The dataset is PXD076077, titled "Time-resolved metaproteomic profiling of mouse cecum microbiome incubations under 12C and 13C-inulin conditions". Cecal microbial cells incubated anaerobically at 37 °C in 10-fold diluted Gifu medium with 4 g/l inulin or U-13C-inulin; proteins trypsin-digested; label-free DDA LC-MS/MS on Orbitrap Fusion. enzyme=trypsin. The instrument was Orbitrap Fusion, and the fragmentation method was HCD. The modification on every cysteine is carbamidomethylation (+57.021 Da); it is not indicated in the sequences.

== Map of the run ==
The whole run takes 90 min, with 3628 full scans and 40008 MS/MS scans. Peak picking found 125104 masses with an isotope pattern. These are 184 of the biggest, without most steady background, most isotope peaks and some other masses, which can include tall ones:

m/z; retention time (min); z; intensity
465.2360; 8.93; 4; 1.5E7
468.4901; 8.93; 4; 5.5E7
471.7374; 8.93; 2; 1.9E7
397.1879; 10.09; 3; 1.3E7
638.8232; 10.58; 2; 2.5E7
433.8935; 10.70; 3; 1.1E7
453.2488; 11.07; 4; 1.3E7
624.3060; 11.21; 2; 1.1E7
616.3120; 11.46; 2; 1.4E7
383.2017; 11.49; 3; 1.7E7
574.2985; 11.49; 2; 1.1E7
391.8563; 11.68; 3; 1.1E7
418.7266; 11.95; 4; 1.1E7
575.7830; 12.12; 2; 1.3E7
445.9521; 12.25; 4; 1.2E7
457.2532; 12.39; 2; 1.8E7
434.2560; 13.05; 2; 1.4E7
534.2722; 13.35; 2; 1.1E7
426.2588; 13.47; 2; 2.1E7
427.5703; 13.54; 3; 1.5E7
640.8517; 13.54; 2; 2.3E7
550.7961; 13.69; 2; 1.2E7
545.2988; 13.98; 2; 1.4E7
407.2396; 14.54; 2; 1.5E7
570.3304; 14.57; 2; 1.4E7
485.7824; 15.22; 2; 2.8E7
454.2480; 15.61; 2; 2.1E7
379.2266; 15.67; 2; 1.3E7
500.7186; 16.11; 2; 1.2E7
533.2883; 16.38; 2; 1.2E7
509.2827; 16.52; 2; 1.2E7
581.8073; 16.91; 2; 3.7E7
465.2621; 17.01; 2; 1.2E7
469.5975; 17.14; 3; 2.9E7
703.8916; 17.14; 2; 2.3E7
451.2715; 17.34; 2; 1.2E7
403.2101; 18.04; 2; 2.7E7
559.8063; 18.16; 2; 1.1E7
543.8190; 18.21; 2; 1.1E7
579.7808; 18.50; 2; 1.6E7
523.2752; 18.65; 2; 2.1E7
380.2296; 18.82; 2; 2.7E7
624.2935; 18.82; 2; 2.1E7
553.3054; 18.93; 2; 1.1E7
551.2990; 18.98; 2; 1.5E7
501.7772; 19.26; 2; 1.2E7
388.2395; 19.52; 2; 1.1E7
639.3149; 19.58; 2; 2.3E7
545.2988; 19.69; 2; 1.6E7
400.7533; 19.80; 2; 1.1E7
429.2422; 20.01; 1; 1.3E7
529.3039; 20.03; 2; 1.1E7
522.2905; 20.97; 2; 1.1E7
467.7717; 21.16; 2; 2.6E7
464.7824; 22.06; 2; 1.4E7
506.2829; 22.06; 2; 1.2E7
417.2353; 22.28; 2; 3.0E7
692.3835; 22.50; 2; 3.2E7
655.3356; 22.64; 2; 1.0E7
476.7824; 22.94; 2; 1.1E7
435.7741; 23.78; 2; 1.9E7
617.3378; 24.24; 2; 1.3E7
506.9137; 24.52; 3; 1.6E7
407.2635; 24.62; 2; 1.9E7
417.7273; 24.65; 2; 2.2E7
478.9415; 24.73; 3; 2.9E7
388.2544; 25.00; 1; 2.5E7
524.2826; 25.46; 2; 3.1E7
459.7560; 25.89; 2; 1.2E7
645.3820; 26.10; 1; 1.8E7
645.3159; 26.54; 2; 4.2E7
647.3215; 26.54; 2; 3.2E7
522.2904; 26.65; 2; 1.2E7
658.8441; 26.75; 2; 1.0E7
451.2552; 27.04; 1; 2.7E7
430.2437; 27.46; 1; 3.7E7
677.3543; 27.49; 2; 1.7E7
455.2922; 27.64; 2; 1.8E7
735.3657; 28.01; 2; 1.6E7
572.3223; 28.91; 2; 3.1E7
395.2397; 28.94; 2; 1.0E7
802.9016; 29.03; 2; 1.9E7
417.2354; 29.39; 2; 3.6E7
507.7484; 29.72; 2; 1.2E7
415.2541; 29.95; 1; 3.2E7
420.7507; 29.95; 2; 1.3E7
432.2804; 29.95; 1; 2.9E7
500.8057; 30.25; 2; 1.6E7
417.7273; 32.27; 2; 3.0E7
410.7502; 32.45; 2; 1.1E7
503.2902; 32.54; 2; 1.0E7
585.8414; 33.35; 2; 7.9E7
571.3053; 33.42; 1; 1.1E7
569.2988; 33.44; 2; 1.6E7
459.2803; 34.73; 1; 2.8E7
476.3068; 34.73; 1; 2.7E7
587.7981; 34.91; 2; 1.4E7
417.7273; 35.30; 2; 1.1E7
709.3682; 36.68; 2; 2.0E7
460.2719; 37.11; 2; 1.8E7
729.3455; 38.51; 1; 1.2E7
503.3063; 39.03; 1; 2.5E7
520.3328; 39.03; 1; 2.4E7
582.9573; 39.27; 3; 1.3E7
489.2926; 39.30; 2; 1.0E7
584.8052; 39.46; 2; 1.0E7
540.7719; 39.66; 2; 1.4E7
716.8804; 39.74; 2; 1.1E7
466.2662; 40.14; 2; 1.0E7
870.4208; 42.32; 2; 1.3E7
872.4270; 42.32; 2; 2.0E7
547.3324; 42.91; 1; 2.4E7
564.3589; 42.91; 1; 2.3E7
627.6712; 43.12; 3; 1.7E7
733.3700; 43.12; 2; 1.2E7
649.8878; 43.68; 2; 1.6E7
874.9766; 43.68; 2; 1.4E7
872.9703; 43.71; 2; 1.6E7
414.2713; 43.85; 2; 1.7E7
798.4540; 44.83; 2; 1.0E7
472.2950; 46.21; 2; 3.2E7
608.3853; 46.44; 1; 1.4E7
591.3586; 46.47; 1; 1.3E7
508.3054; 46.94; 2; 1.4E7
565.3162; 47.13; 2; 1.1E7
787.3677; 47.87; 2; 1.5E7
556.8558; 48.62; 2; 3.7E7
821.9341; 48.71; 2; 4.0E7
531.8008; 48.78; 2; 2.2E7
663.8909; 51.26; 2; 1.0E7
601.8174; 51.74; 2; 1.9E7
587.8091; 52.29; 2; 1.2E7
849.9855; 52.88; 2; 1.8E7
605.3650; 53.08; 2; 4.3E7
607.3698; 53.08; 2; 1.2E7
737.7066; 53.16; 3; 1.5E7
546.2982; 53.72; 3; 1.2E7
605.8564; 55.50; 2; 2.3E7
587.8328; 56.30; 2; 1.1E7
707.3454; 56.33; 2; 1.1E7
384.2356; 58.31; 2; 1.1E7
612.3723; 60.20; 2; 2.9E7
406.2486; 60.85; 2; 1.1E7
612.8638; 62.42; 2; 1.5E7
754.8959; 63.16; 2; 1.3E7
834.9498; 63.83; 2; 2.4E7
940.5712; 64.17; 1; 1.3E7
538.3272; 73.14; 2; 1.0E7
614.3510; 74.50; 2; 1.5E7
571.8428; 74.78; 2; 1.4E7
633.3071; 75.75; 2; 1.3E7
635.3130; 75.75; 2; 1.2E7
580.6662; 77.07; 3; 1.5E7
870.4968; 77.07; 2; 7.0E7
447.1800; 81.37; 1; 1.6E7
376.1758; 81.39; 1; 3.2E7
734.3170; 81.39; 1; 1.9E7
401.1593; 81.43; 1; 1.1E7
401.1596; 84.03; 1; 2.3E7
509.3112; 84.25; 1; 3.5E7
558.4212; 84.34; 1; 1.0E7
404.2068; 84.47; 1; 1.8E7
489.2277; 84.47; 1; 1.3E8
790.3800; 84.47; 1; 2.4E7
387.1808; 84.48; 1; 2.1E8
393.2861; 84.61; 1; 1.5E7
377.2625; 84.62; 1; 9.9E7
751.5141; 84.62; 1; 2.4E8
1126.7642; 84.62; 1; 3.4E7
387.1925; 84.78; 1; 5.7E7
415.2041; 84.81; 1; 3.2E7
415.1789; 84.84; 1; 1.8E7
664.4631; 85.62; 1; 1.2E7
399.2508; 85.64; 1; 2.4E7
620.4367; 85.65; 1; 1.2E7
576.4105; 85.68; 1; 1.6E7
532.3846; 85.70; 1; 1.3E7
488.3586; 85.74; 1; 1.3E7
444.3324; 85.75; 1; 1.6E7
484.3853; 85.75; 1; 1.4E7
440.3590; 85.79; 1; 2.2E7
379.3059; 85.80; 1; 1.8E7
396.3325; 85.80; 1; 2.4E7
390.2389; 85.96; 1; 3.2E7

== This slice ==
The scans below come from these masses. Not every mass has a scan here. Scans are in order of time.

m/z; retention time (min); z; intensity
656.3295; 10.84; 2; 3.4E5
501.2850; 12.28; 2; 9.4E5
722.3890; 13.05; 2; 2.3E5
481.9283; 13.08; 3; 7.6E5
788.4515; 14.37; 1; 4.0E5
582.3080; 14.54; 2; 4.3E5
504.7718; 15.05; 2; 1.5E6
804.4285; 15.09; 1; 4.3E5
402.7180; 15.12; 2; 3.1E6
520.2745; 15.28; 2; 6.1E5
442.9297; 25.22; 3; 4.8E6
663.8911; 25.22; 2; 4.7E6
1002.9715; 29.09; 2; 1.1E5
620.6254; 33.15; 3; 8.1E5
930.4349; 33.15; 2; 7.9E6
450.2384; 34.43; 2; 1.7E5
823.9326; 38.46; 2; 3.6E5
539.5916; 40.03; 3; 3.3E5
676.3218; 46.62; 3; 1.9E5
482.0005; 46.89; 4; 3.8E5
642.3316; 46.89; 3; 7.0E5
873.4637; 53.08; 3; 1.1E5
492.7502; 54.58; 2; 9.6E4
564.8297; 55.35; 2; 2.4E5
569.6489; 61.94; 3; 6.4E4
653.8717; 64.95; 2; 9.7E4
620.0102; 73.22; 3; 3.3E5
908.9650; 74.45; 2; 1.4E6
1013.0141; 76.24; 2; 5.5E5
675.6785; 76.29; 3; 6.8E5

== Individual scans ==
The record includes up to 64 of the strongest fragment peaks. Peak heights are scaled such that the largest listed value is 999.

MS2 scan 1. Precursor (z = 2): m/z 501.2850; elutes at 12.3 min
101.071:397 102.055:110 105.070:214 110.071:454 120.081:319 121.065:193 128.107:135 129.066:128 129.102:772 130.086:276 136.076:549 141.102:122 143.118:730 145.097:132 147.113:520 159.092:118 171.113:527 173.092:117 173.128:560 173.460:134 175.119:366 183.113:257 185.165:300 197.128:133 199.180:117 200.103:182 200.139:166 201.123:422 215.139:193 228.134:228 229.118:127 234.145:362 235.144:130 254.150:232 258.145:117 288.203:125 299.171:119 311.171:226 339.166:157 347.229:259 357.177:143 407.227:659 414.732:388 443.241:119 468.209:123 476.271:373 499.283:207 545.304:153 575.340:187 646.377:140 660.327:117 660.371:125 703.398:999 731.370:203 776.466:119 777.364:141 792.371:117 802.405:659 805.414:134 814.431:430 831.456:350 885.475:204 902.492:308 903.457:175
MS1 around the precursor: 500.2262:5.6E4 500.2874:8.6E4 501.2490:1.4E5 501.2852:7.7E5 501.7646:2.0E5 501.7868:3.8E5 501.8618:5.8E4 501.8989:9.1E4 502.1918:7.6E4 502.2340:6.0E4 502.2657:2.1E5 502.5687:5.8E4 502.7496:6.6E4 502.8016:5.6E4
Assignments:
147.11	y1 +K
476.27	y4 +SEL
575.34	y5 +V
646.38	y6 +A
831.46	y8 +GQ
171.11	b2 +GI
228.13	b3 +G
129.10	y1-H2O
130.09	y1-NH3
814.43	y8-NH3
407.23	y8-H2O 2+
339.17	b4-NH3
143.12	a2
200.14	a3
258.15	internal-AVS
299.17	internal-IGQ
101.07	imm Q
102.06	imm E
Shortlist:
- GIGQAVSELK, 0.90

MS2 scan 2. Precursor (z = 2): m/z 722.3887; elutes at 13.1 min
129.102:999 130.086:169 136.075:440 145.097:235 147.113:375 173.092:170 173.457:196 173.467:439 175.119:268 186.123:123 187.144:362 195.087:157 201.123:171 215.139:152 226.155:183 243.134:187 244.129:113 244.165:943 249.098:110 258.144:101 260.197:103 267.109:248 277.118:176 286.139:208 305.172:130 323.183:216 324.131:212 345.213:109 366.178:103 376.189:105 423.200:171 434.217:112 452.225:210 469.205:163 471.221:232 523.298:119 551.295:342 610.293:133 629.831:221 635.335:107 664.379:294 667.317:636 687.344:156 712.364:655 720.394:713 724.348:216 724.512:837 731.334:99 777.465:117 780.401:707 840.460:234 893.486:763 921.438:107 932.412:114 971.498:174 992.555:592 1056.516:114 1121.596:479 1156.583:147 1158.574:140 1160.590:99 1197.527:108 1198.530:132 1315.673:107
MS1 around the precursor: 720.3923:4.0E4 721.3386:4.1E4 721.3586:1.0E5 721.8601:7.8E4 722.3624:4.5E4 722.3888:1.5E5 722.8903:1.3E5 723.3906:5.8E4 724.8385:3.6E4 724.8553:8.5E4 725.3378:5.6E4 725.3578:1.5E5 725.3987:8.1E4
Assignments:
175.12	y1 +R
610.29	y6
667.32	y7 +G
780.40	y8 +I
893.49	y9 +I
992.56	y10 +V
1121.60	y11 +E
629.83	y12 2+ +H
1315.67	y13 +G
186.12	b2 +KG
323.18	b3 +H
452.23	b4 +E
551.30	b5 +V
664.38	b6 +I
777.47	b7 +I
635.34	b13 2+
305.17	b3-H2O
434.22	b4-H2O
523.30	a5
324.13	internal-GHE
366.18	internal-HEV
423.20	internal-GHEV
136.08	imm Y
Shortlist:
- KGHEVIIGGGTYGR, 0.99

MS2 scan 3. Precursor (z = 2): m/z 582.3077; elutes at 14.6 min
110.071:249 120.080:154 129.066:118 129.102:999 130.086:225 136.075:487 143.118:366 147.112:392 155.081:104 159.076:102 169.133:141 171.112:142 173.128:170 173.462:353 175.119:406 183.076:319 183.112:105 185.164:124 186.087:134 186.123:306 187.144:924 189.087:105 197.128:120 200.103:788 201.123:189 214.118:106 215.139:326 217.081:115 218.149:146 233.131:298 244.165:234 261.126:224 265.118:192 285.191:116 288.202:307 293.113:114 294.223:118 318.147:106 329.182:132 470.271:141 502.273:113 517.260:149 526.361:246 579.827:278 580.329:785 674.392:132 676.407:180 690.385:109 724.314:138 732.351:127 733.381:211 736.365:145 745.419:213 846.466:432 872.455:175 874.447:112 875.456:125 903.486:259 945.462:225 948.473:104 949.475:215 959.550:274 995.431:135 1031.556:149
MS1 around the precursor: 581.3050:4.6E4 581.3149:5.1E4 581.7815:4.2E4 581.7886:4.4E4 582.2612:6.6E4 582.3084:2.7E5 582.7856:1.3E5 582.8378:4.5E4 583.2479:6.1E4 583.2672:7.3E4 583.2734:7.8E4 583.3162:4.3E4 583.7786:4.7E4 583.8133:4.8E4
Assignments:
147.11	y1 +K
218.15	y2 +A
733.38	y7
846.47	y8 +I
903.49	y9 +G
261.13	b2 +M(+15.99)L
318.15	b3 +G
129.10	y1-H2O
130.09	y1-NH3
201.12	y2-NH3
329.18	y3-NH3
197.13	b2-CH4SO
233.13	a2
Shortlist:
- M(+15.99)LGITTNAQAK, 0.99

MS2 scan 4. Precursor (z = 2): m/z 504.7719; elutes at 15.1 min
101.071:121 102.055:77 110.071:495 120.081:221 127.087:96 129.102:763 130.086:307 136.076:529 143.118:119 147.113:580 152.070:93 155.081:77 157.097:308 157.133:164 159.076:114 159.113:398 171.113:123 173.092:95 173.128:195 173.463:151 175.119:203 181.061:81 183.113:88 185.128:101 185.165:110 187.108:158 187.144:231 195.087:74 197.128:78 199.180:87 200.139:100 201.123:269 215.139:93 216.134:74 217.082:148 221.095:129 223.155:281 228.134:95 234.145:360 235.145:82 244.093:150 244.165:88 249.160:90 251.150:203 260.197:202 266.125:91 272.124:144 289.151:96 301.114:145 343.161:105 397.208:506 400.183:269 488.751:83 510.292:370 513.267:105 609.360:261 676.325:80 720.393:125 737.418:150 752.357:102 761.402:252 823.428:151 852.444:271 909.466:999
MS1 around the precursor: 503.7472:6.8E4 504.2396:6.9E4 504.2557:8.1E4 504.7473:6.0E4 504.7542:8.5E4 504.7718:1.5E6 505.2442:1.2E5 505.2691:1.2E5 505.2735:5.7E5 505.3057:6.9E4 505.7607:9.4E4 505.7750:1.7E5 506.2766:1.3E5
Assignments:
147.11	y1 +K
260.20	y2 +L
510.29	y4 +SY
737.42	y6 +IN
852.44	y7 +D
909.47	y8 +G
157.10	b2 +VG
272.12	b3 +D
130.09	y1-NH3
720.39	y6-NH3
129.10	a2
343.16	internal-DIN
400.18	internal-GDIN
136.08	imm Y
Shortlist:
- VGDINSYLK, 0.45
- VGDINSYIK, 0.45
Mass alone cannot separate the I and L versions.

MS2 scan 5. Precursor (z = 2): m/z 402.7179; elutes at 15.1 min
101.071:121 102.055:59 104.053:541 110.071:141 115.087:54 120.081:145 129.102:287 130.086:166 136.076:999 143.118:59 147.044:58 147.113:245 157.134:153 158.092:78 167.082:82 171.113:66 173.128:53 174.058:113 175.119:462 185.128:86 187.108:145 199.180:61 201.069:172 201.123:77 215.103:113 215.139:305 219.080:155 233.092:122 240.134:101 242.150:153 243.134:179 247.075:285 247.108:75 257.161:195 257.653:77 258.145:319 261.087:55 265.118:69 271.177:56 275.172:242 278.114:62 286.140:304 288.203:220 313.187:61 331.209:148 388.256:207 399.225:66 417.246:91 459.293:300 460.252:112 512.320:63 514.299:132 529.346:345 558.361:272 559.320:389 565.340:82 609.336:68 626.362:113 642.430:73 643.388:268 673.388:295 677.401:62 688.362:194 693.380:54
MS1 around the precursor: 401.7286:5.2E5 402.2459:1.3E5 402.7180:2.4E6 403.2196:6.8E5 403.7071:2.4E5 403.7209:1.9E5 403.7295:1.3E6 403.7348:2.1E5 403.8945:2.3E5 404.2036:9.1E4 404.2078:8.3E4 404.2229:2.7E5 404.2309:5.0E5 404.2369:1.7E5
Assignments:
147.11	y1 +K
275.17	y2 +Q
388.26	y3 +L
459.29	y4 +A
558.36	y5 +V
673.39	y6 +D
247.08	b2 +MD
129.10	y1-H2O
130.09	y1-NH3
257.16	y2-H2O
258.15	y2-NH3
219.08	a2
286.14	internal-DVA
313.19	internal-ALQ
399.23	internal-DVAL
101.07	imm Q
104.05	imm M
Shortlist:
- MDVALQK, 0.99

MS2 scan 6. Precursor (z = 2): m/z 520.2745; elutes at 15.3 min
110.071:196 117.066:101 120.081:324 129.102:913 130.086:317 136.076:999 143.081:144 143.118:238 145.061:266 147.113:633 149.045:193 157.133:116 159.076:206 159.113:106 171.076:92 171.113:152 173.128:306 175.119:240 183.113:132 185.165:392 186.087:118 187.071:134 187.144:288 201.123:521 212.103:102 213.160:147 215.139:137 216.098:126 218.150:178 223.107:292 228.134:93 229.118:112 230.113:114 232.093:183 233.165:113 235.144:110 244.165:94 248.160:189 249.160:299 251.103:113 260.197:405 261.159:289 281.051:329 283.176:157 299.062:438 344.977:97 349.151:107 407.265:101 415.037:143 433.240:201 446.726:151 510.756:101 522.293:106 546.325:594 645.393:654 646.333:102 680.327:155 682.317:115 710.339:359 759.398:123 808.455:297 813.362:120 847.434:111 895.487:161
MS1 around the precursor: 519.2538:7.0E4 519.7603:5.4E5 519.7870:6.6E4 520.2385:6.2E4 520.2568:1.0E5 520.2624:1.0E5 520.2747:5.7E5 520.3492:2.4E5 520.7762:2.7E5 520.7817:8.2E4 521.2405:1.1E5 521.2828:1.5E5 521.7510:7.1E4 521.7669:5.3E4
Assignments:
147.11	y1 +K
248.16	y2 +T
433.24	y4 +NA
546.33	y5 +L
645.39	y6 +V
808.46	y7 +Y
895.49	y8 +S
145.06	b2 +SG
232.09	b3 +S
129.10	y1-H2O
130.09	y1-NH3
117.07	a2
136.08	imm Y
Shortlist:
- SGSYVLNATK, 0.99

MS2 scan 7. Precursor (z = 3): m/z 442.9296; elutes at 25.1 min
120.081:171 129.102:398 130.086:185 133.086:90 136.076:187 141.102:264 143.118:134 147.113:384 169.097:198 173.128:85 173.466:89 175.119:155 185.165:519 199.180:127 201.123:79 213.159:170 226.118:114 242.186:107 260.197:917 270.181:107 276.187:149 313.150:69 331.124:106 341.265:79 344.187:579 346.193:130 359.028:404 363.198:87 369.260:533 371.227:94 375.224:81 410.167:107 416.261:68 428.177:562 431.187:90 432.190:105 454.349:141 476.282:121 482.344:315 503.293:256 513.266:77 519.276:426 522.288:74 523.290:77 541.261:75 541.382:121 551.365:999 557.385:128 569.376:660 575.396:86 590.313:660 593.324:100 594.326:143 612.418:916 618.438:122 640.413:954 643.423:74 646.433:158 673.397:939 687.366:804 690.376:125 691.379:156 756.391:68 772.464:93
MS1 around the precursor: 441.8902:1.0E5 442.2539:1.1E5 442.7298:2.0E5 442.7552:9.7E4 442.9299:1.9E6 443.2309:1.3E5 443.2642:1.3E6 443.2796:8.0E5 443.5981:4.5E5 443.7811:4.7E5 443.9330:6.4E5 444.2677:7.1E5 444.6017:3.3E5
Assignments:
147.11	y1 +K
260.20	y2 +L
375.22	y3 +D
519.28	y5 +GS
590.31	y6 +A
687.37	y7 +P
344.19	y7 2+
369.26	b3 +RVL
482.34	b4 +I
569.38	b5 +S
640.41	b6 +A
129.10	y1-H2O
130.09	y1-NH3
242.19	y2-H2O
120.08	b2-NH3 2+
551.37	b5-H2O
276.19	b5-H2O 2+
341.27	a3
454.35	a4
541.38	a5
612.42	a6
141.10	internal-AP-CO
169.10	internal-AP
173.13	internal-IS-CO
185.17	internal-VL-CO
201.12	internal-IS
213.16	internal-VL
226.12	internal-PAG
313.15	internal-PAGS
331.12	internal-AGSD
428.18	internal-PAGSD
541.26	internal-PAGSDL
Shortlist:
- RVLISAPAGSDLK, 0.99

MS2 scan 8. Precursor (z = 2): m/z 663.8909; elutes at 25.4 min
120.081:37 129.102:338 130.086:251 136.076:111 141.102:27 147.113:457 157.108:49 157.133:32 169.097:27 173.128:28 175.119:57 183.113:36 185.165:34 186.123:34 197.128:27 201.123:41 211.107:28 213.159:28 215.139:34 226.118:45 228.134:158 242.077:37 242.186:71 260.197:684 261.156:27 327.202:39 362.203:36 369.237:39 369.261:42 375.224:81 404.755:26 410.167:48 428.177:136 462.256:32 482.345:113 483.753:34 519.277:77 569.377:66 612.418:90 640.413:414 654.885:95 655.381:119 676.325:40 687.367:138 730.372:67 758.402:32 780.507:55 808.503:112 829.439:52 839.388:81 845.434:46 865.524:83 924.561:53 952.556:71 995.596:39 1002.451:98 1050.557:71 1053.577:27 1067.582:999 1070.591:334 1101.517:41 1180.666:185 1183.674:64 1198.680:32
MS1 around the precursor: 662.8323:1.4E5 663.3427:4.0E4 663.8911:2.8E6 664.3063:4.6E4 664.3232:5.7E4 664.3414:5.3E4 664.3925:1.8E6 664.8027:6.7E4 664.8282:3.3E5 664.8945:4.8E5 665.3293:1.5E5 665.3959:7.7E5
The same neutral mass as scan 7, in a different charge state and at about the same time. Recurring here: scan 7's b4, b5, b6, y1, y2, y3, y5 and y7.
Assignments:
147.11	y1 +K
260.20	y2 +L
375.22	y3 +D
462.26	y4 +S
519.28	y5 +G
687.37	y7 +PA
758.40	y8 +A
845.43	y9 +S
369.26	b3 +RVL
482.35	b4 +I
569.38	b5 +S
640.41	b6 +A
369.24	b7 2+ +P
808.50	b8 +A
404.76	b8 2+
865.52	b9 +G
952.56	b10 +S
1067.58	b11 +D
1180.67	b12 +L
129.10	y1-H2O
130.09	y1-NH3
242.19	y2-H2O
1050.56	b11-NH3
612.42	a6
780.51	a8
924.56	a10
654.89	precursor-H2O 2+
655.38	precursor-NH3 2+
141.10	internal-AP-CO
169.10	internal-AP
173.13	internal-IS-CO
183.11	internal-IS-H2O
185.17	internal-VL-CO
201.12	internal-IS
213.16	internal-VL
226.12	internal-PAG
428.18	internal-PAGSD
Shortlist:
- RVLISAPAGSDLK, 0.99

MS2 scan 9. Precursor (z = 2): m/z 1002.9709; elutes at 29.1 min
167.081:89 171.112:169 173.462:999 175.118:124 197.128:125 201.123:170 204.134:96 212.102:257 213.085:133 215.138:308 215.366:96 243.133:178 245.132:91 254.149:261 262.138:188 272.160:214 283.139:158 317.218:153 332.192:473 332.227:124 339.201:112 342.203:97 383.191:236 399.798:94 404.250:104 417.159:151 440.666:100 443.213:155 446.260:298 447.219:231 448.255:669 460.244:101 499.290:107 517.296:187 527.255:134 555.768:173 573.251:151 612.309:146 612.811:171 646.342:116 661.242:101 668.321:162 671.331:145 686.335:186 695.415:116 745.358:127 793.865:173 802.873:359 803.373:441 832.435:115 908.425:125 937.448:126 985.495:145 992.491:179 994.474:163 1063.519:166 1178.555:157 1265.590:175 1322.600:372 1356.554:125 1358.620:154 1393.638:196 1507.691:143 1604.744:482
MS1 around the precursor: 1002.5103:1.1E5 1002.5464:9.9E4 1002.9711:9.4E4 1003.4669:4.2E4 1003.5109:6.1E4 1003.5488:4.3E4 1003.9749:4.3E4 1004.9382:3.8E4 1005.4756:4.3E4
Assignments:
262.14	y2 +DK
446.26	y4 +AL
992.49	y10
1063.52	y11 +A
1178.56	y12 +D
1265.59	y13 +S
1322.60	y14 +G
1393.64	y15 +A
1507.69	y16 +N
1604.74	y17 +P
802.87	y17 2+
171.11	b2 +GL
272.16	b3 +T
612.31	b6 +EPN
793.87	y17-H2O 2+
254.15	b3-H2O
383.19	b4-H2O
994.47	precursor-NH3 2+
283.14	internal-PNA
803.37	y17 2+ iso1
Shortlist:
- GLTEPNAGSDAGGTETTALDK, 0.99

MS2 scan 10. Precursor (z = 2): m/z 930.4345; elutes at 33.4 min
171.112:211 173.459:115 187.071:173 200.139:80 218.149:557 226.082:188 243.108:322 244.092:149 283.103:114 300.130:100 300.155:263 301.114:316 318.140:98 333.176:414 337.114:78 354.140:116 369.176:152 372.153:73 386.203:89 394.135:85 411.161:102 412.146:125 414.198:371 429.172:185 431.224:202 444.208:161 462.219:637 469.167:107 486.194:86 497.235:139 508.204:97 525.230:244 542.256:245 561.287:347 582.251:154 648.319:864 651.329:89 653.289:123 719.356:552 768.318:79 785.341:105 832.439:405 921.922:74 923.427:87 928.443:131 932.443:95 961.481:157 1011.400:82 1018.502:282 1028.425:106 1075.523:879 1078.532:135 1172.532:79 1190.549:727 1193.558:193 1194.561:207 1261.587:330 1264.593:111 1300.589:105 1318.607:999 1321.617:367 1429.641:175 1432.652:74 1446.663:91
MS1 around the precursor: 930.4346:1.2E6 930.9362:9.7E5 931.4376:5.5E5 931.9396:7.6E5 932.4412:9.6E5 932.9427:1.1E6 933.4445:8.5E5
Assignments:
218.15	y2 +AK
333.18	y3 +D
462.22	y4 +E
561.29	y5 +V
648.32	y6 +S
719.36	y7 +A
832.44	y8 +L
961.48	y9 +E
1018.50	y10 +G
1075.52	y11 +G
1190.55	y12 +D
1261.59	y13 +A
1318.61	y14 +G
1446.66	y15 +Q
171.11	b2 +IG
300.16	b3 +E
414.20	b4 +N
542.26	b5 +Q
785.34	b8 +GAD
1028.43	b11 +GGE
200.14	y2-H2O
444.21	y4-H2O
1172.53	y12-H2O
1300.59	y14-H2O
1429.64	y15-NH3
525.23	b5-NH3
582.25	b6-NH3
653.29	b7-NH3
768.32	b8-NH3
1011.40	b11-NH3
386.20	a4
921.92	precursor-NH3 2+
187.07	internal-GE
226.08	internal-EN-H2O
243.11	internal-NQ
244.09	internal-EN
283.10	internal-GEN-H2O
300.13	internal-NQG
301.11	internal-GEN
354.14	internal-ENQ-H2O
372.15	internal-ENQ
429.17	internal-GENQ
Shortlist:
- IGENQGADGGELASVEDAK, 0.99

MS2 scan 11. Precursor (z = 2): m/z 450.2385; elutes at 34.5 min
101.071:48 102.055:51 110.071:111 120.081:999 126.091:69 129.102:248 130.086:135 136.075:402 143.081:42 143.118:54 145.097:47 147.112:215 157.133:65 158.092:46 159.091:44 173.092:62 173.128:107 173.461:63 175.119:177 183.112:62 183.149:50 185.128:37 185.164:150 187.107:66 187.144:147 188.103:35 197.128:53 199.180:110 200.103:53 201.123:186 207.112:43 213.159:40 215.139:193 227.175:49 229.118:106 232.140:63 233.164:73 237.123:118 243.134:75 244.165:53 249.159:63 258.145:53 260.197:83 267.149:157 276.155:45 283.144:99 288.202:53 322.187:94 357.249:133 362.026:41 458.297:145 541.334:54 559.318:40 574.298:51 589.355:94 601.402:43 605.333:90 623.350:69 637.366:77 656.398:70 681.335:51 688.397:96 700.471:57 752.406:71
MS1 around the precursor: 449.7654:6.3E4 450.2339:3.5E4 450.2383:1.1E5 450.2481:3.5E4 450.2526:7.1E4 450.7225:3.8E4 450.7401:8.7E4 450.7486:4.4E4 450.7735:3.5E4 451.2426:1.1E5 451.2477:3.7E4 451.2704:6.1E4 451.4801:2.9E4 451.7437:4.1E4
Assignments:
147.11	y1 +K
260.20	y2 +L
458.30	y4 +PT
605.33	y5 +M(+15.99)
752.41	y6 +F
129.10	y1-H2O
130.09	y1-NH3
541.33	y5-CH4SO
267.15	a2
120.08	imm F
Shortlist:
- FFM(+15.99)PTLK, 0.99

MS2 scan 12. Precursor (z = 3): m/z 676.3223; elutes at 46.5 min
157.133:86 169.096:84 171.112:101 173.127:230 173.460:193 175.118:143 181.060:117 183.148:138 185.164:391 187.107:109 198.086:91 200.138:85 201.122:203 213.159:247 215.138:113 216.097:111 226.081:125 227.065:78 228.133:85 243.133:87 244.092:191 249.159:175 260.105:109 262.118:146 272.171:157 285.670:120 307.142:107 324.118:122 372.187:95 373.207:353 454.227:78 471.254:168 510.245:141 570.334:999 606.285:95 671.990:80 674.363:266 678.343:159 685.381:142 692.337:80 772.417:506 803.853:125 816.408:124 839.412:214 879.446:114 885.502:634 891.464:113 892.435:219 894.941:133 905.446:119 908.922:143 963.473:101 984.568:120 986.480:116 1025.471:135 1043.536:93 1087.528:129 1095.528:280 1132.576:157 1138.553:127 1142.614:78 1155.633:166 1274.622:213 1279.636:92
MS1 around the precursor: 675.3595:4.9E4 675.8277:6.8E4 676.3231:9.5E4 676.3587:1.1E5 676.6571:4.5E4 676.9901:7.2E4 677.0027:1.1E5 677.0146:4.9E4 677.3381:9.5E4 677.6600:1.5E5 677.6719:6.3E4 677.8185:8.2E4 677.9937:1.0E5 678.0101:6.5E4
Assignments:
373.21	y3 +PEK
187.11	y3 2+
816.41	y7
963.47	y8 +F
1274.62	y11 +PDV
892.44	y16 2+
244.09	b2 +QD
226.08	b2-H2O
227.07	b2-NH3
324.12	b3-NH3
216.10	a2
Shortlist:
- QDPAFGHPDVFSENLPEK, 0.90

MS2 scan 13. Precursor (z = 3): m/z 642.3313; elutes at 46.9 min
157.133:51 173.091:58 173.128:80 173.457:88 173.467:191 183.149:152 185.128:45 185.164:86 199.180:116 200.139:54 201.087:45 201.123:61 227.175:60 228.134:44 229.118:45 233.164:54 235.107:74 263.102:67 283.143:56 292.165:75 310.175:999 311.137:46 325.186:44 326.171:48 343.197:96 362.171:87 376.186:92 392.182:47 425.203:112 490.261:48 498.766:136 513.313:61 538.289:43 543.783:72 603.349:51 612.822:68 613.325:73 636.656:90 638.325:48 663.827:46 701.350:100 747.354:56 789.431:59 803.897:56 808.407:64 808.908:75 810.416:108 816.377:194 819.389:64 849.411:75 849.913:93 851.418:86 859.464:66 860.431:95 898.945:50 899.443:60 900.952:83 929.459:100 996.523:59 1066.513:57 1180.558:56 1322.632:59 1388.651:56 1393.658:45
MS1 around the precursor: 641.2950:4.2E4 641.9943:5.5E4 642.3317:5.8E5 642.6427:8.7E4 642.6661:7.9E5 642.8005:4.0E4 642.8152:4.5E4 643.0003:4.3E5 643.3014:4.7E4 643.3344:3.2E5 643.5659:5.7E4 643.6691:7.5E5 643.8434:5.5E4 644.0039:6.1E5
Assignments:
310.18	y2 +YK
425.20	y3 +D
538.29	y4 +I
701.35	y5 +Y
816.38	y6 +D
929.46	y7 +I
1066.51	y8 +H
1180.56	y9 +N
1322.63	y11 +AA
849.41	y14 2+ +DFI
898.95	y15 2+ +V
343.20	b3 +KVD
490.26	b4 +F
603.35	b5 +I
859.46	b8 +AAN
996.52	b9 +H
498.77	b9 2+
612.82	b11 2+ +ID
808.41	b14 2+ +YID
292.17	y2-H2O
325.19	b3-H2O
326.17	b3-NH3
636.66	precursor-NH3 3+
157.13	internal-IA-CO
185.13	internal-IA
201.12	internal-ID-CO
229.12	internal-ID
235.11	internal-DF-CO
263.10	internal-DF
362.17	internal-VDF
376.19	internal-DFI
392.18	internal-IDY
613.33	b11 2+ iso1
808.91	b14 2+ iso1
849.91	y14 2+ iso1
899.44	y15 2+ iso1
Shortlist:
- KVDFIAANHIDYIDYK, 0.99

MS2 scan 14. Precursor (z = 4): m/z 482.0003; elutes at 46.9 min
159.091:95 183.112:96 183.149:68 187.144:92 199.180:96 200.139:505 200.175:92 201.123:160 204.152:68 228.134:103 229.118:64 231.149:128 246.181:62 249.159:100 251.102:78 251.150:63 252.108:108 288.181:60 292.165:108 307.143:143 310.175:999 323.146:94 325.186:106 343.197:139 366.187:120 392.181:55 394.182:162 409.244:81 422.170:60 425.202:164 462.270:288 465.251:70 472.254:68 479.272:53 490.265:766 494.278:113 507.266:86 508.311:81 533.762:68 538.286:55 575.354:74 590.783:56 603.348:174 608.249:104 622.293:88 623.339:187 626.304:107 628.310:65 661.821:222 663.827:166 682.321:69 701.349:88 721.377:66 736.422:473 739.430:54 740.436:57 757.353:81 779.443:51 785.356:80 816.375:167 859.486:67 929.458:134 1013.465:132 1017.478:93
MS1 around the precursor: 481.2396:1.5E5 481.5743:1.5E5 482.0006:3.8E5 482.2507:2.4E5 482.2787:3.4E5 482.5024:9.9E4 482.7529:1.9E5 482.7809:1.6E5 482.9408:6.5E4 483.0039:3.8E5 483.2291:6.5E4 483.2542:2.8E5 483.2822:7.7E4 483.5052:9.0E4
Same neutral mass as scan 13, at another charge and at about the same time. Shared peaks include scan 13's b4, b5, y2, y3, y4, y5, y6 and y7.
Assignments:
310.18	y2 +YK
425.20	y3 +D
538.29	y4 +I
701.35	y5 +Y
816.38	y6 +D
929.46	y7 +I
533.76	y8 2+ +H
590.78	y9 2+ +N
626.30	y10 2+ +A
661.82	y11 2+ +A
343.20	b3 +KVD
490.27	b4 +F
603.35	b5 +I
292.17	y2-H2O
325.19	b3-H2O
472.25	b4-H2O
200.18	a2
462.27	a4
575.35	a5
323.15	internal-ANH
392.18	internal-IDY
394.18	internal-AANH
Shortlist:
- KVDFIAANHIDYIDYK, 0.99

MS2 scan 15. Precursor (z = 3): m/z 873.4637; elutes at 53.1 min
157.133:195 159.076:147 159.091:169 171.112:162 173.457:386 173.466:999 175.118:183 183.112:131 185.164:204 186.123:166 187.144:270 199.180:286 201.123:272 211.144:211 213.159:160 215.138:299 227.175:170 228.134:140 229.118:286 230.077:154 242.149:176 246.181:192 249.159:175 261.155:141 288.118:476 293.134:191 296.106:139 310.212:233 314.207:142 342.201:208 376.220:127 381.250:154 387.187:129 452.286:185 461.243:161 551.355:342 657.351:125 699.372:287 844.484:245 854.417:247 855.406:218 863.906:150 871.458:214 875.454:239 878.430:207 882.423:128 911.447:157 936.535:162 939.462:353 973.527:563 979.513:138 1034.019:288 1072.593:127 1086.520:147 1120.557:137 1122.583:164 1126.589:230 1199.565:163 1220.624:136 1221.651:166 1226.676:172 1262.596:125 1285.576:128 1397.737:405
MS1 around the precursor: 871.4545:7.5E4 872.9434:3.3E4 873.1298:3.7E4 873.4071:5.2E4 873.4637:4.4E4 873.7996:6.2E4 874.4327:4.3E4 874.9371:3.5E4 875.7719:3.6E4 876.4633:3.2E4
Assignments:
246.18	y2 +VK
844.48	y7
973.53	y8 +E
1072.59	y9 +V
1397.74	y12 +PNN
699.37	y12 2+
1034.02	y20 2+
171.11	b2 +AV
242.15	b3 +A
452.29	b5 +PL
551.36	b6 +V
911.45	y18-NH3 2+
310.21	internal-PLV
381.25	internal-VAPL
Shortlist:
- AVAPLVPMGANAGAPNNVEQQTQIVK isolated at M+1, 0.90

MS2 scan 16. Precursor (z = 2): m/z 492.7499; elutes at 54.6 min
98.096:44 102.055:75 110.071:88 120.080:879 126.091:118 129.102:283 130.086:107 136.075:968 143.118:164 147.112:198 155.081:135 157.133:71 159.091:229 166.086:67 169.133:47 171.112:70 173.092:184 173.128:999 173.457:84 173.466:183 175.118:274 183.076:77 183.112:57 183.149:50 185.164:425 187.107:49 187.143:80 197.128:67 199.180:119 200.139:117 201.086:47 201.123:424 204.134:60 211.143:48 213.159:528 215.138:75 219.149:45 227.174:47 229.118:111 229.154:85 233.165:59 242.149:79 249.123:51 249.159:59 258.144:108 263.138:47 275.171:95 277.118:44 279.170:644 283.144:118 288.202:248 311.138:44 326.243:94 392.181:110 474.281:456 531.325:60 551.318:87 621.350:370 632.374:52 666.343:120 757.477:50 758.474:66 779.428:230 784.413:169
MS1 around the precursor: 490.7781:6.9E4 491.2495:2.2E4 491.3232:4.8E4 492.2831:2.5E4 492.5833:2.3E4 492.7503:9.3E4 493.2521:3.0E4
Assignments:
175.12	y1 +R
288.20	y2 +L
474.28	y3 +W
621.35	y4 +F
784.41	y5 +Y
201.09	b2 +EA
183.08	b2-H2O
102.06	a1
173.09	a2
120.08	imm F
136.08	imm Y
159.09	imm W
Shortlist:
- EAYFWLR, 0.85

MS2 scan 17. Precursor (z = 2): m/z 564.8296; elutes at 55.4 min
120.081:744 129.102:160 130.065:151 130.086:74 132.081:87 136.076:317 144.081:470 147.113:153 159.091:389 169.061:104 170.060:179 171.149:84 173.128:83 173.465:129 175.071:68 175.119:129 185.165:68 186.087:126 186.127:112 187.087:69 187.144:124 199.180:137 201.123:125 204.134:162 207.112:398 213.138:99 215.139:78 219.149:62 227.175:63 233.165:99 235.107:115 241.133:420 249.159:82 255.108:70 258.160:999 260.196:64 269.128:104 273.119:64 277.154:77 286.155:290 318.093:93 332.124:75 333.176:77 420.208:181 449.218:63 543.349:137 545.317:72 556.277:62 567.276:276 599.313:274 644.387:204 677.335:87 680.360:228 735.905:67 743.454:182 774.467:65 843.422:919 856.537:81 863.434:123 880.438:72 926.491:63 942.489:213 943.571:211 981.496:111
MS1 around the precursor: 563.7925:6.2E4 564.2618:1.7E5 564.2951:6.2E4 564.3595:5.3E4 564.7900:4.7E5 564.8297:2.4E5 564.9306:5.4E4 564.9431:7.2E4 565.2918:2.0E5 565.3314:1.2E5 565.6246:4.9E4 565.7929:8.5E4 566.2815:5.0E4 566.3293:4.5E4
Assignments:
175.12	y1 +R
545.32	y4 +WAI
644.39	y5 +V
743.45	y6 +V
856.54	y7 +L
943.57	y8 +S
186.09	b2 +GQ
273.12	b3 +S
169.06	b2-NH3
255.11	b3-H2O
159.09	imm W
Shortlist:
- GQSLVVWAIR, 0.90
Probable co-eluting peptide: WVYLFSEGK (2+, m/z 564.79): y1 147.11, y2 204.13, b2 286.16, y3 333.18, y4 420.21, b3 449.22, y5 567.28, y6 680.36, y7 843.42, y8 942.49

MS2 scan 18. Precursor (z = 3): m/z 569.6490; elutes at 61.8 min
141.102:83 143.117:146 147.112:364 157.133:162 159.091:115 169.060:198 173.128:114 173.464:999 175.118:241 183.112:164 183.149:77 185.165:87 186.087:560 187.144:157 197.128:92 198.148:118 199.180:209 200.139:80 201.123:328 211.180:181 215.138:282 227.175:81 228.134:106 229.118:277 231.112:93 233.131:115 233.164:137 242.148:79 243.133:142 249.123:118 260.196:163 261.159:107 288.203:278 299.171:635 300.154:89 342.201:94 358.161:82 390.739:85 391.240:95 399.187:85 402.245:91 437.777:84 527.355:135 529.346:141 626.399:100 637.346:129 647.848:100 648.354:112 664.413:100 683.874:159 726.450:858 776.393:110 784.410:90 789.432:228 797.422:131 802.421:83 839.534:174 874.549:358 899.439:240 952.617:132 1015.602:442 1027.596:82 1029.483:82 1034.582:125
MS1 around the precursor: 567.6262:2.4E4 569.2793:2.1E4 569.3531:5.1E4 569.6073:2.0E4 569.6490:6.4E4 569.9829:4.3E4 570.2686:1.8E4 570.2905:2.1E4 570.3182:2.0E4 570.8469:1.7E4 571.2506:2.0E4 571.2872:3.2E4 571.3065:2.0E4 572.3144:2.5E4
Assignments:
147.11	y1 +K
260.20	y2 +L
187.14	y3 2+ +I
527.36	y5 +GP
664.41	y6 +H
874.55	y8 +PL
437.78	y8 2+
1034.58	y9 +C
647.85	y11 2+ +M(+15.99)I
797.42	y14 2+ +DIA
229.12	b2 +LD
342.20	b3 +I
201.12	a2
300.15	internal-DIA
648.35	y11 2+ iso1
Shortlist:
- LDIAM(+15.99)ICPLHGPILK, 0.99

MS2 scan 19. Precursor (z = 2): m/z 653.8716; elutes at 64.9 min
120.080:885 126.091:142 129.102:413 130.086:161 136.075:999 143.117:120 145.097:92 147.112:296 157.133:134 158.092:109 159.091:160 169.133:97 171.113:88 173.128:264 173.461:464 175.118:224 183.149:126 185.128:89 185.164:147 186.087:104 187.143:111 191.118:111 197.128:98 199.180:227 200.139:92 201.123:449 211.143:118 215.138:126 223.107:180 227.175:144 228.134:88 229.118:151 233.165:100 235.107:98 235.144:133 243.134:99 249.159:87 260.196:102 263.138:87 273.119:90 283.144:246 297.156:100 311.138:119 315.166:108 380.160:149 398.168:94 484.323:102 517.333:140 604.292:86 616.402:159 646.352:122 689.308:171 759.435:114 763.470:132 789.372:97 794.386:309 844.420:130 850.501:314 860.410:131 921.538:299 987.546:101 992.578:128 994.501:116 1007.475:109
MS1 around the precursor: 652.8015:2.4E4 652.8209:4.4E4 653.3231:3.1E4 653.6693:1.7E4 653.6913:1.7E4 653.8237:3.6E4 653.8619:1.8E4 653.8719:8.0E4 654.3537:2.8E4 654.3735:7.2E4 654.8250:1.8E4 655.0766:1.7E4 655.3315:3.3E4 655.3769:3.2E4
Assignments:
147.11	y1 +K
260.20	y2 +L
517.33	y5 +GSI
616.40	y6 +V
763.47	y7 +F
921.54	y9 +SA
992.58	y10 +A
201.12	b2 +LS
315.17	b3 +N
129.10	y1-H2O
130.09	y1-NH3
297.16	b3-H2O
173.13	a2
273.12	internal-SNA
120.08	imm F
Shortlist:
- LSNASAFVGSILK, 0.50
- LSNAASFVGSILK, 0.40
The fragments do not clearly separate these candidates.

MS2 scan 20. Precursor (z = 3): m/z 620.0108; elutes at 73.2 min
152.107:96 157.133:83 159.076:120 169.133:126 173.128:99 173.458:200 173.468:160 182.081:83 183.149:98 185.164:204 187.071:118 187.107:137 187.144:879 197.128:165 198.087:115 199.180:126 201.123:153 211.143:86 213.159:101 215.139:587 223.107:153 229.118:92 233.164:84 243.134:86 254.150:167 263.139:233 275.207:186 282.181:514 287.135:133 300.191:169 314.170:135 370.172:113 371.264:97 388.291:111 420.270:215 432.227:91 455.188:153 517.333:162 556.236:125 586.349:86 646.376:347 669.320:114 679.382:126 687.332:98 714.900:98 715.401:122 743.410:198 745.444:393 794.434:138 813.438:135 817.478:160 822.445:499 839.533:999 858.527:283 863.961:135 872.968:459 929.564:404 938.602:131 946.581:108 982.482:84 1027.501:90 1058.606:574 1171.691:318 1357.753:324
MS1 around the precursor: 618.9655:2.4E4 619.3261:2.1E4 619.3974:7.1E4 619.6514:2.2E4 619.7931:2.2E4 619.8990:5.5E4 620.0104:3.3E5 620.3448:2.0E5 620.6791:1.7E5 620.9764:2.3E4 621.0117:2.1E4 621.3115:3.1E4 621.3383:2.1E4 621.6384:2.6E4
Assignments:
275.21	y2 +KK
388.29	y3 +L
517.33	y4 +E
646.38	y5 +E
745.44	y6 +V
858.53	y7 +L
929.56	y8 +A
1058.61	y9 +E
1171.69	y10 +I
586.35	y10 2+
1357.75	y12 +GE
679.38	y12 2+
714.90	y13 2+ +A
743.41	y14 2+ +G
822.45	y16 2+ +GT
872.97	y17 2+ +T
215.14	b2 +IT
687.33	b8
371.26	y3-NH3
813.44	y16-H2O 2+
863.96	y17-H2O 2+
197.13	b2-H2O
254.15	b3-H2O
669.32	b8-H2O
982.48	b11-H2O
187.14	a2
159.08	internal-TG
185.16	internal-LV-CO
187.07	internal-GE
201.12	internal-VE-CO
213.16	internal-LV
229.12	internal-VE
243.13	internal-EI
287.14	internal-GTGA
314.17	internal-IEA
715.40	y13 2+ iso1
Shortlist:
- ITGTGAGEIEALVEELKK, 0.99

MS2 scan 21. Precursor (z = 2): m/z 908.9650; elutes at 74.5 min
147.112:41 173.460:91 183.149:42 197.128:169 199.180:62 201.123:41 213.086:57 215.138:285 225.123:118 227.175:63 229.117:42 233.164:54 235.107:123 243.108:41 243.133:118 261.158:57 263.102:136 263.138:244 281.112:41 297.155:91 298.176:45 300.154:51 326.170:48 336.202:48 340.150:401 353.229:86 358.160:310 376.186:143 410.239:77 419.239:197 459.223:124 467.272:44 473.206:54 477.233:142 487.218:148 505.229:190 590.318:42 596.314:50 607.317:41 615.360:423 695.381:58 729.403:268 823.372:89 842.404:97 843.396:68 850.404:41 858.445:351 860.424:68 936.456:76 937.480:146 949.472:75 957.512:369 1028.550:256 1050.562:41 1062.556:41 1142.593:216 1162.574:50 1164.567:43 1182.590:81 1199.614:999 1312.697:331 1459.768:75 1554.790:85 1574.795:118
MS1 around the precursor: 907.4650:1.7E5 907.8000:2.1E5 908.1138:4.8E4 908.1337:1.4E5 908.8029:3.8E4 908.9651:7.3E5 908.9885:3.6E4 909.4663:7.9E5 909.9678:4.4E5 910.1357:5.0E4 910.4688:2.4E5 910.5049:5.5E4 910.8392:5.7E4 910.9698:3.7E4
Assignments:
263.14	y2 +PF
419.24	y3 +R
615.36	y5 +PV
729.40	y6 +N
858.45	y7 +E
957.51	y8 +V
1028.55	y9 +A
1142.59	y10 +N
1199.61	y11 +G
1312.70	y12 +L
1459.77	y13 +F
1574.80	y14 +D
243.13	b2 +EI
358.16	b3 +D
505.23	b4 +F
1554.79	b14
1182.59	y11-NH3
225.12	b2-H2O
340.15	b3-H2O
487.22	b4-H2O
842.40	b8-H2O
215.14	a2
477.23	a4
197.13	internal-PV
201.12	internal-ID-CO
229.12	internal-ID
233.16	internal-FL-CO
235.11	internal-DF-CO
243.11	internal-GNA
261.16	internal-FL
263.10	internal-DF
300.15	internal-AVE
353.23	internal-PVR
376.19	internal-IDF
467.27	internal-NPVR
Shortlist:
- EIDFLGNAVENPVRPF, 0.99

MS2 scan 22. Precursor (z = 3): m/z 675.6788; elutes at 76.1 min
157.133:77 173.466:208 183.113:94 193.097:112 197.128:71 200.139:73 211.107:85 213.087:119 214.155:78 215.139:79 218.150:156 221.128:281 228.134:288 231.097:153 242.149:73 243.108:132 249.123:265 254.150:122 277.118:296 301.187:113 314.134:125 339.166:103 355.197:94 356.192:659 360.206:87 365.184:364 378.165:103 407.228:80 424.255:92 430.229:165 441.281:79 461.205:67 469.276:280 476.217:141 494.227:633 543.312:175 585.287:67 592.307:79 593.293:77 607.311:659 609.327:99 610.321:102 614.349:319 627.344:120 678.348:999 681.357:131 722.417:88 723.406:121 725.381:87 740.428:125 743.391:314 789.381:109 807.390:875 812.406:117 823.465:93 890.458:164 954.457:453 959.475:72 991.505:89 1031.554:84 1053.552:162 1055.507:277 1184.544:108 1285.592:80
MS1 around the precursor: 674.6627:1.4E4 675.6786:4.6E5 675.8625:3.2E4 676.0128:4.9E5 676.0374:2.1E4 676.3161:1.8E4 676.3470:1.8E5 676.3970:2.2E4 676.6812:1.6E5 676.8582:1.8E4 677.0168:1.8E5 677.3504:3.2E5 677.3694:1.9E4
Assignments:
218.15	y2 +AK
365.18	y3 +M(+15.99)
494.23	y4 +E
607.31	y5 +I
678.35	y6 +A
807.39	y7 +E
954.46	y8 +F
1055.51	y9 +T
1184.54	y10 +E
1285.59	y11 +T
228.13	b2 +LN
356.19	b3 +Q
469.28	b4 +I
627.34	b6 +GT
740.43	b7 +L
301.19	y3-CH4SO
430.23	y4-CH4SO
476.22	y4-H2O
543.31	y5-CH4SO
614.35	y6-CH4SO
743.39	y7-CH4SO
789.38	y7-H2O
890.46	y8-CH4SO
991.51	y9-CH4SO
211.11	b2-NH3
339.17	b3-NH3
610.32	b6-NH3
722.42	b7-H2O
723.41	b7-NH3
823.47	b8-H2O
1053.55	b10-H2O
200.14	a2
441.28	a4
197.13	internal-TL-H2O
213.09	internal-TE-H2O
214.16	internal-QI-CO
215.14	internal-TL
221.13	internal-TF-CO
231.10	internal-TE
242.15	internal-QI
243.11	internal-NQ
249.12	internal-TF
277.12	internal-FE
378.17	internal-ETF
461.21	internal-AIEM(+15.99)
Shortlist:
- LNQIGTLTETFEAIEM(+15.99)AK, 0.99

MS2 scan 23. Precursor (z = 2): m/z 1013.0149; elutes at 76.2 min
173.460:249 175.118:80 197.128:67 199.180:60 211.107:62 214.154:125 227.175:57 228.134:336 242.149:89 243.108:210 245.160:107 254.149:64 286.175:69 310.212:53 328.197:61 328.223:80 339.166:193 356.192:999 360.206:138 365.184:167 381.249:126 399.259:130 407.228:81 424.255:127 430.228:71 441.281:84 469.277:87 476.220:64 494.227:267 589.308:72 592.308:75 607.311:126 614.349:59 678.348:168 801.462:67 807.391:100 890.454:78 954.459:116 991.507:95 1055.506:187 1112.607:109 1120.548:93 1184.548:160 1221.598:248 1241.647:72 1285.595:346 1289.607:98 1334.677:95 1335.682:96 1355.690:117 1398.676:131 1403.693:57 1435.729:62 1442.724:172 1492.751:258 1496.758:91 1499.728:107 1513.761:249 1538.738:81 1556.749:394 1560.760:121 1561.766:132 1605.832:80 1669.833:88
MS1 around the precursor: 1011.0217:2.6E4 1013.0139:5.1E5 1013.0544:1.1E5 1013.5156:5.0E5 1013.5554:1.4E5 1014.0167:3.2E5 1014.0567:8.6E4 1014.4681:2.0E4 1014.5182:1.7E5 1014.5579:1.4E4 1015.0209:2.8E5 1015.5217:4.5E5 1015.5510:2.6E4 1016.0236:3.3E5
The same neutral mass as scan 22, at another charge and at about the same time. The peaks in common include scan 22's y4, y5, y6, y7, y8, y9, y10 and y11.
Assignments:
365.18	y3 +M(+15.99)AK
494.23	y4 +E
607.31	y5 +I
678.35	y6 +A
807.39	y7 +E
954.46	y8 +F
1055.51	y9 +T
1184.55	y10 +E
1285.60	y11 +T
1398.68	y12 +L
1499.73	y13 +T
1556.75	y14 +G
1669.83	y15 +I
228.13	b2 +LN
356.19	b3 +Q
469.28	b4 +I
430.23	y4-CH4SO
476.22	y4-H2O
614.35	y6-CH4SO
890.45	y8-CH4SO
991.51	y9-CH4SO
1120.55	y10-CH4SO
1221.60	y11-CH4SO
1334.68	y12-CH4SO
1435.73	y13-CH4SO
1492.75	y14-CH4SO
1538.74	y14-H2O
1605.83	y15-CH4SO
211.11	b2-NH3
339.17	b3-NH3
328.20	a3
441.28	a4
214.15	internal-QI-CO
242.15	internal-QI
243.11	internal-NQ
1335.68	y12-CH4SO iso1
Shortlist:
- LNQIGTLTETFEAIEM(+15.99)AK, 0.99

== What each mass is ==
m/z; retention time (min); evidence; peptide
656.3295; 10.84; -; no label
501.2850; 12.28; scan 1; GIGQAVSELK
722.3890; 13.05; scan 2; KGHEVIIGGGTYGR
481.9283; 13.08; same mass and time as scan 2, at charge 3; KGHEVIIGGGTYGR
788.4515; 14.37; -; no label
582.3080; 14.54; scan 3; M(+15.99)LGITTNAQAK
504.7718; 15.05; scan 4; VGDINSYLK (I or L uncertain)
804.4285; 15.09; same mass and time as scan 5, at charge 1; MDVALQK
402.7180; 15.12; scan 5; MDVALQK
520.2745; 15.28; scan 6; SGSYVLNATK
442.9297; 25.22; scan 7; RVLISAPAGSDLK
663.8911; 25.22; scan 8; RVLISAPAGSDLK
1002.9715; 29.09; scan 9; GLTEPNAGSDAGGTETTALDK
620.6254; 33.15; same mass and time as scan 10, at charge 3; IGENQGADGGELASVEDAK
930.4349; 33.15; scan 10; IGENQGADGGELASVEDAK
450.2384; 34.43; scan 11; FFM(+15.99)PTLK
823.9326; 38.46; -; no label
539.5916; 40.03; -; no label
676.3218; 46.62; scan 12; QDPAFGHPDVFSENLPEK
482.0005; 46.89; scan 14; KVDFIAANHIDYIDYK
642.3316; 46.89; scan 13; KVDFIAANHIDYIDYK
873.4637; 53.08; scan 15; AVAPLVPMGANAGAPNNVEQQTQIVK isolated at M+1
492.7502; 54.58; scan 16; EAYFWLR
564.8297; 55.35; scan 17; GQSLVVWAIR
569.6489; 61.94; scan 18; LDIAM(+15.99)ICPLHGPILK
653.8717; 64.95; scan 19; LSNASAFVGSILK (only a guess)
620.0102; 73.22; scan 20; ITGTGAGEIEALVEELKK
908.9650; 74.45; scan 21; EIDFLGNAVENPVRPF
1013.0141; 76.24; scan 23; LNQIGTLTETFEAIEM(+15.99)AK
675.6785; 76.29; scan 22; LNQIGTLTETFEAIEM(+15.99)AK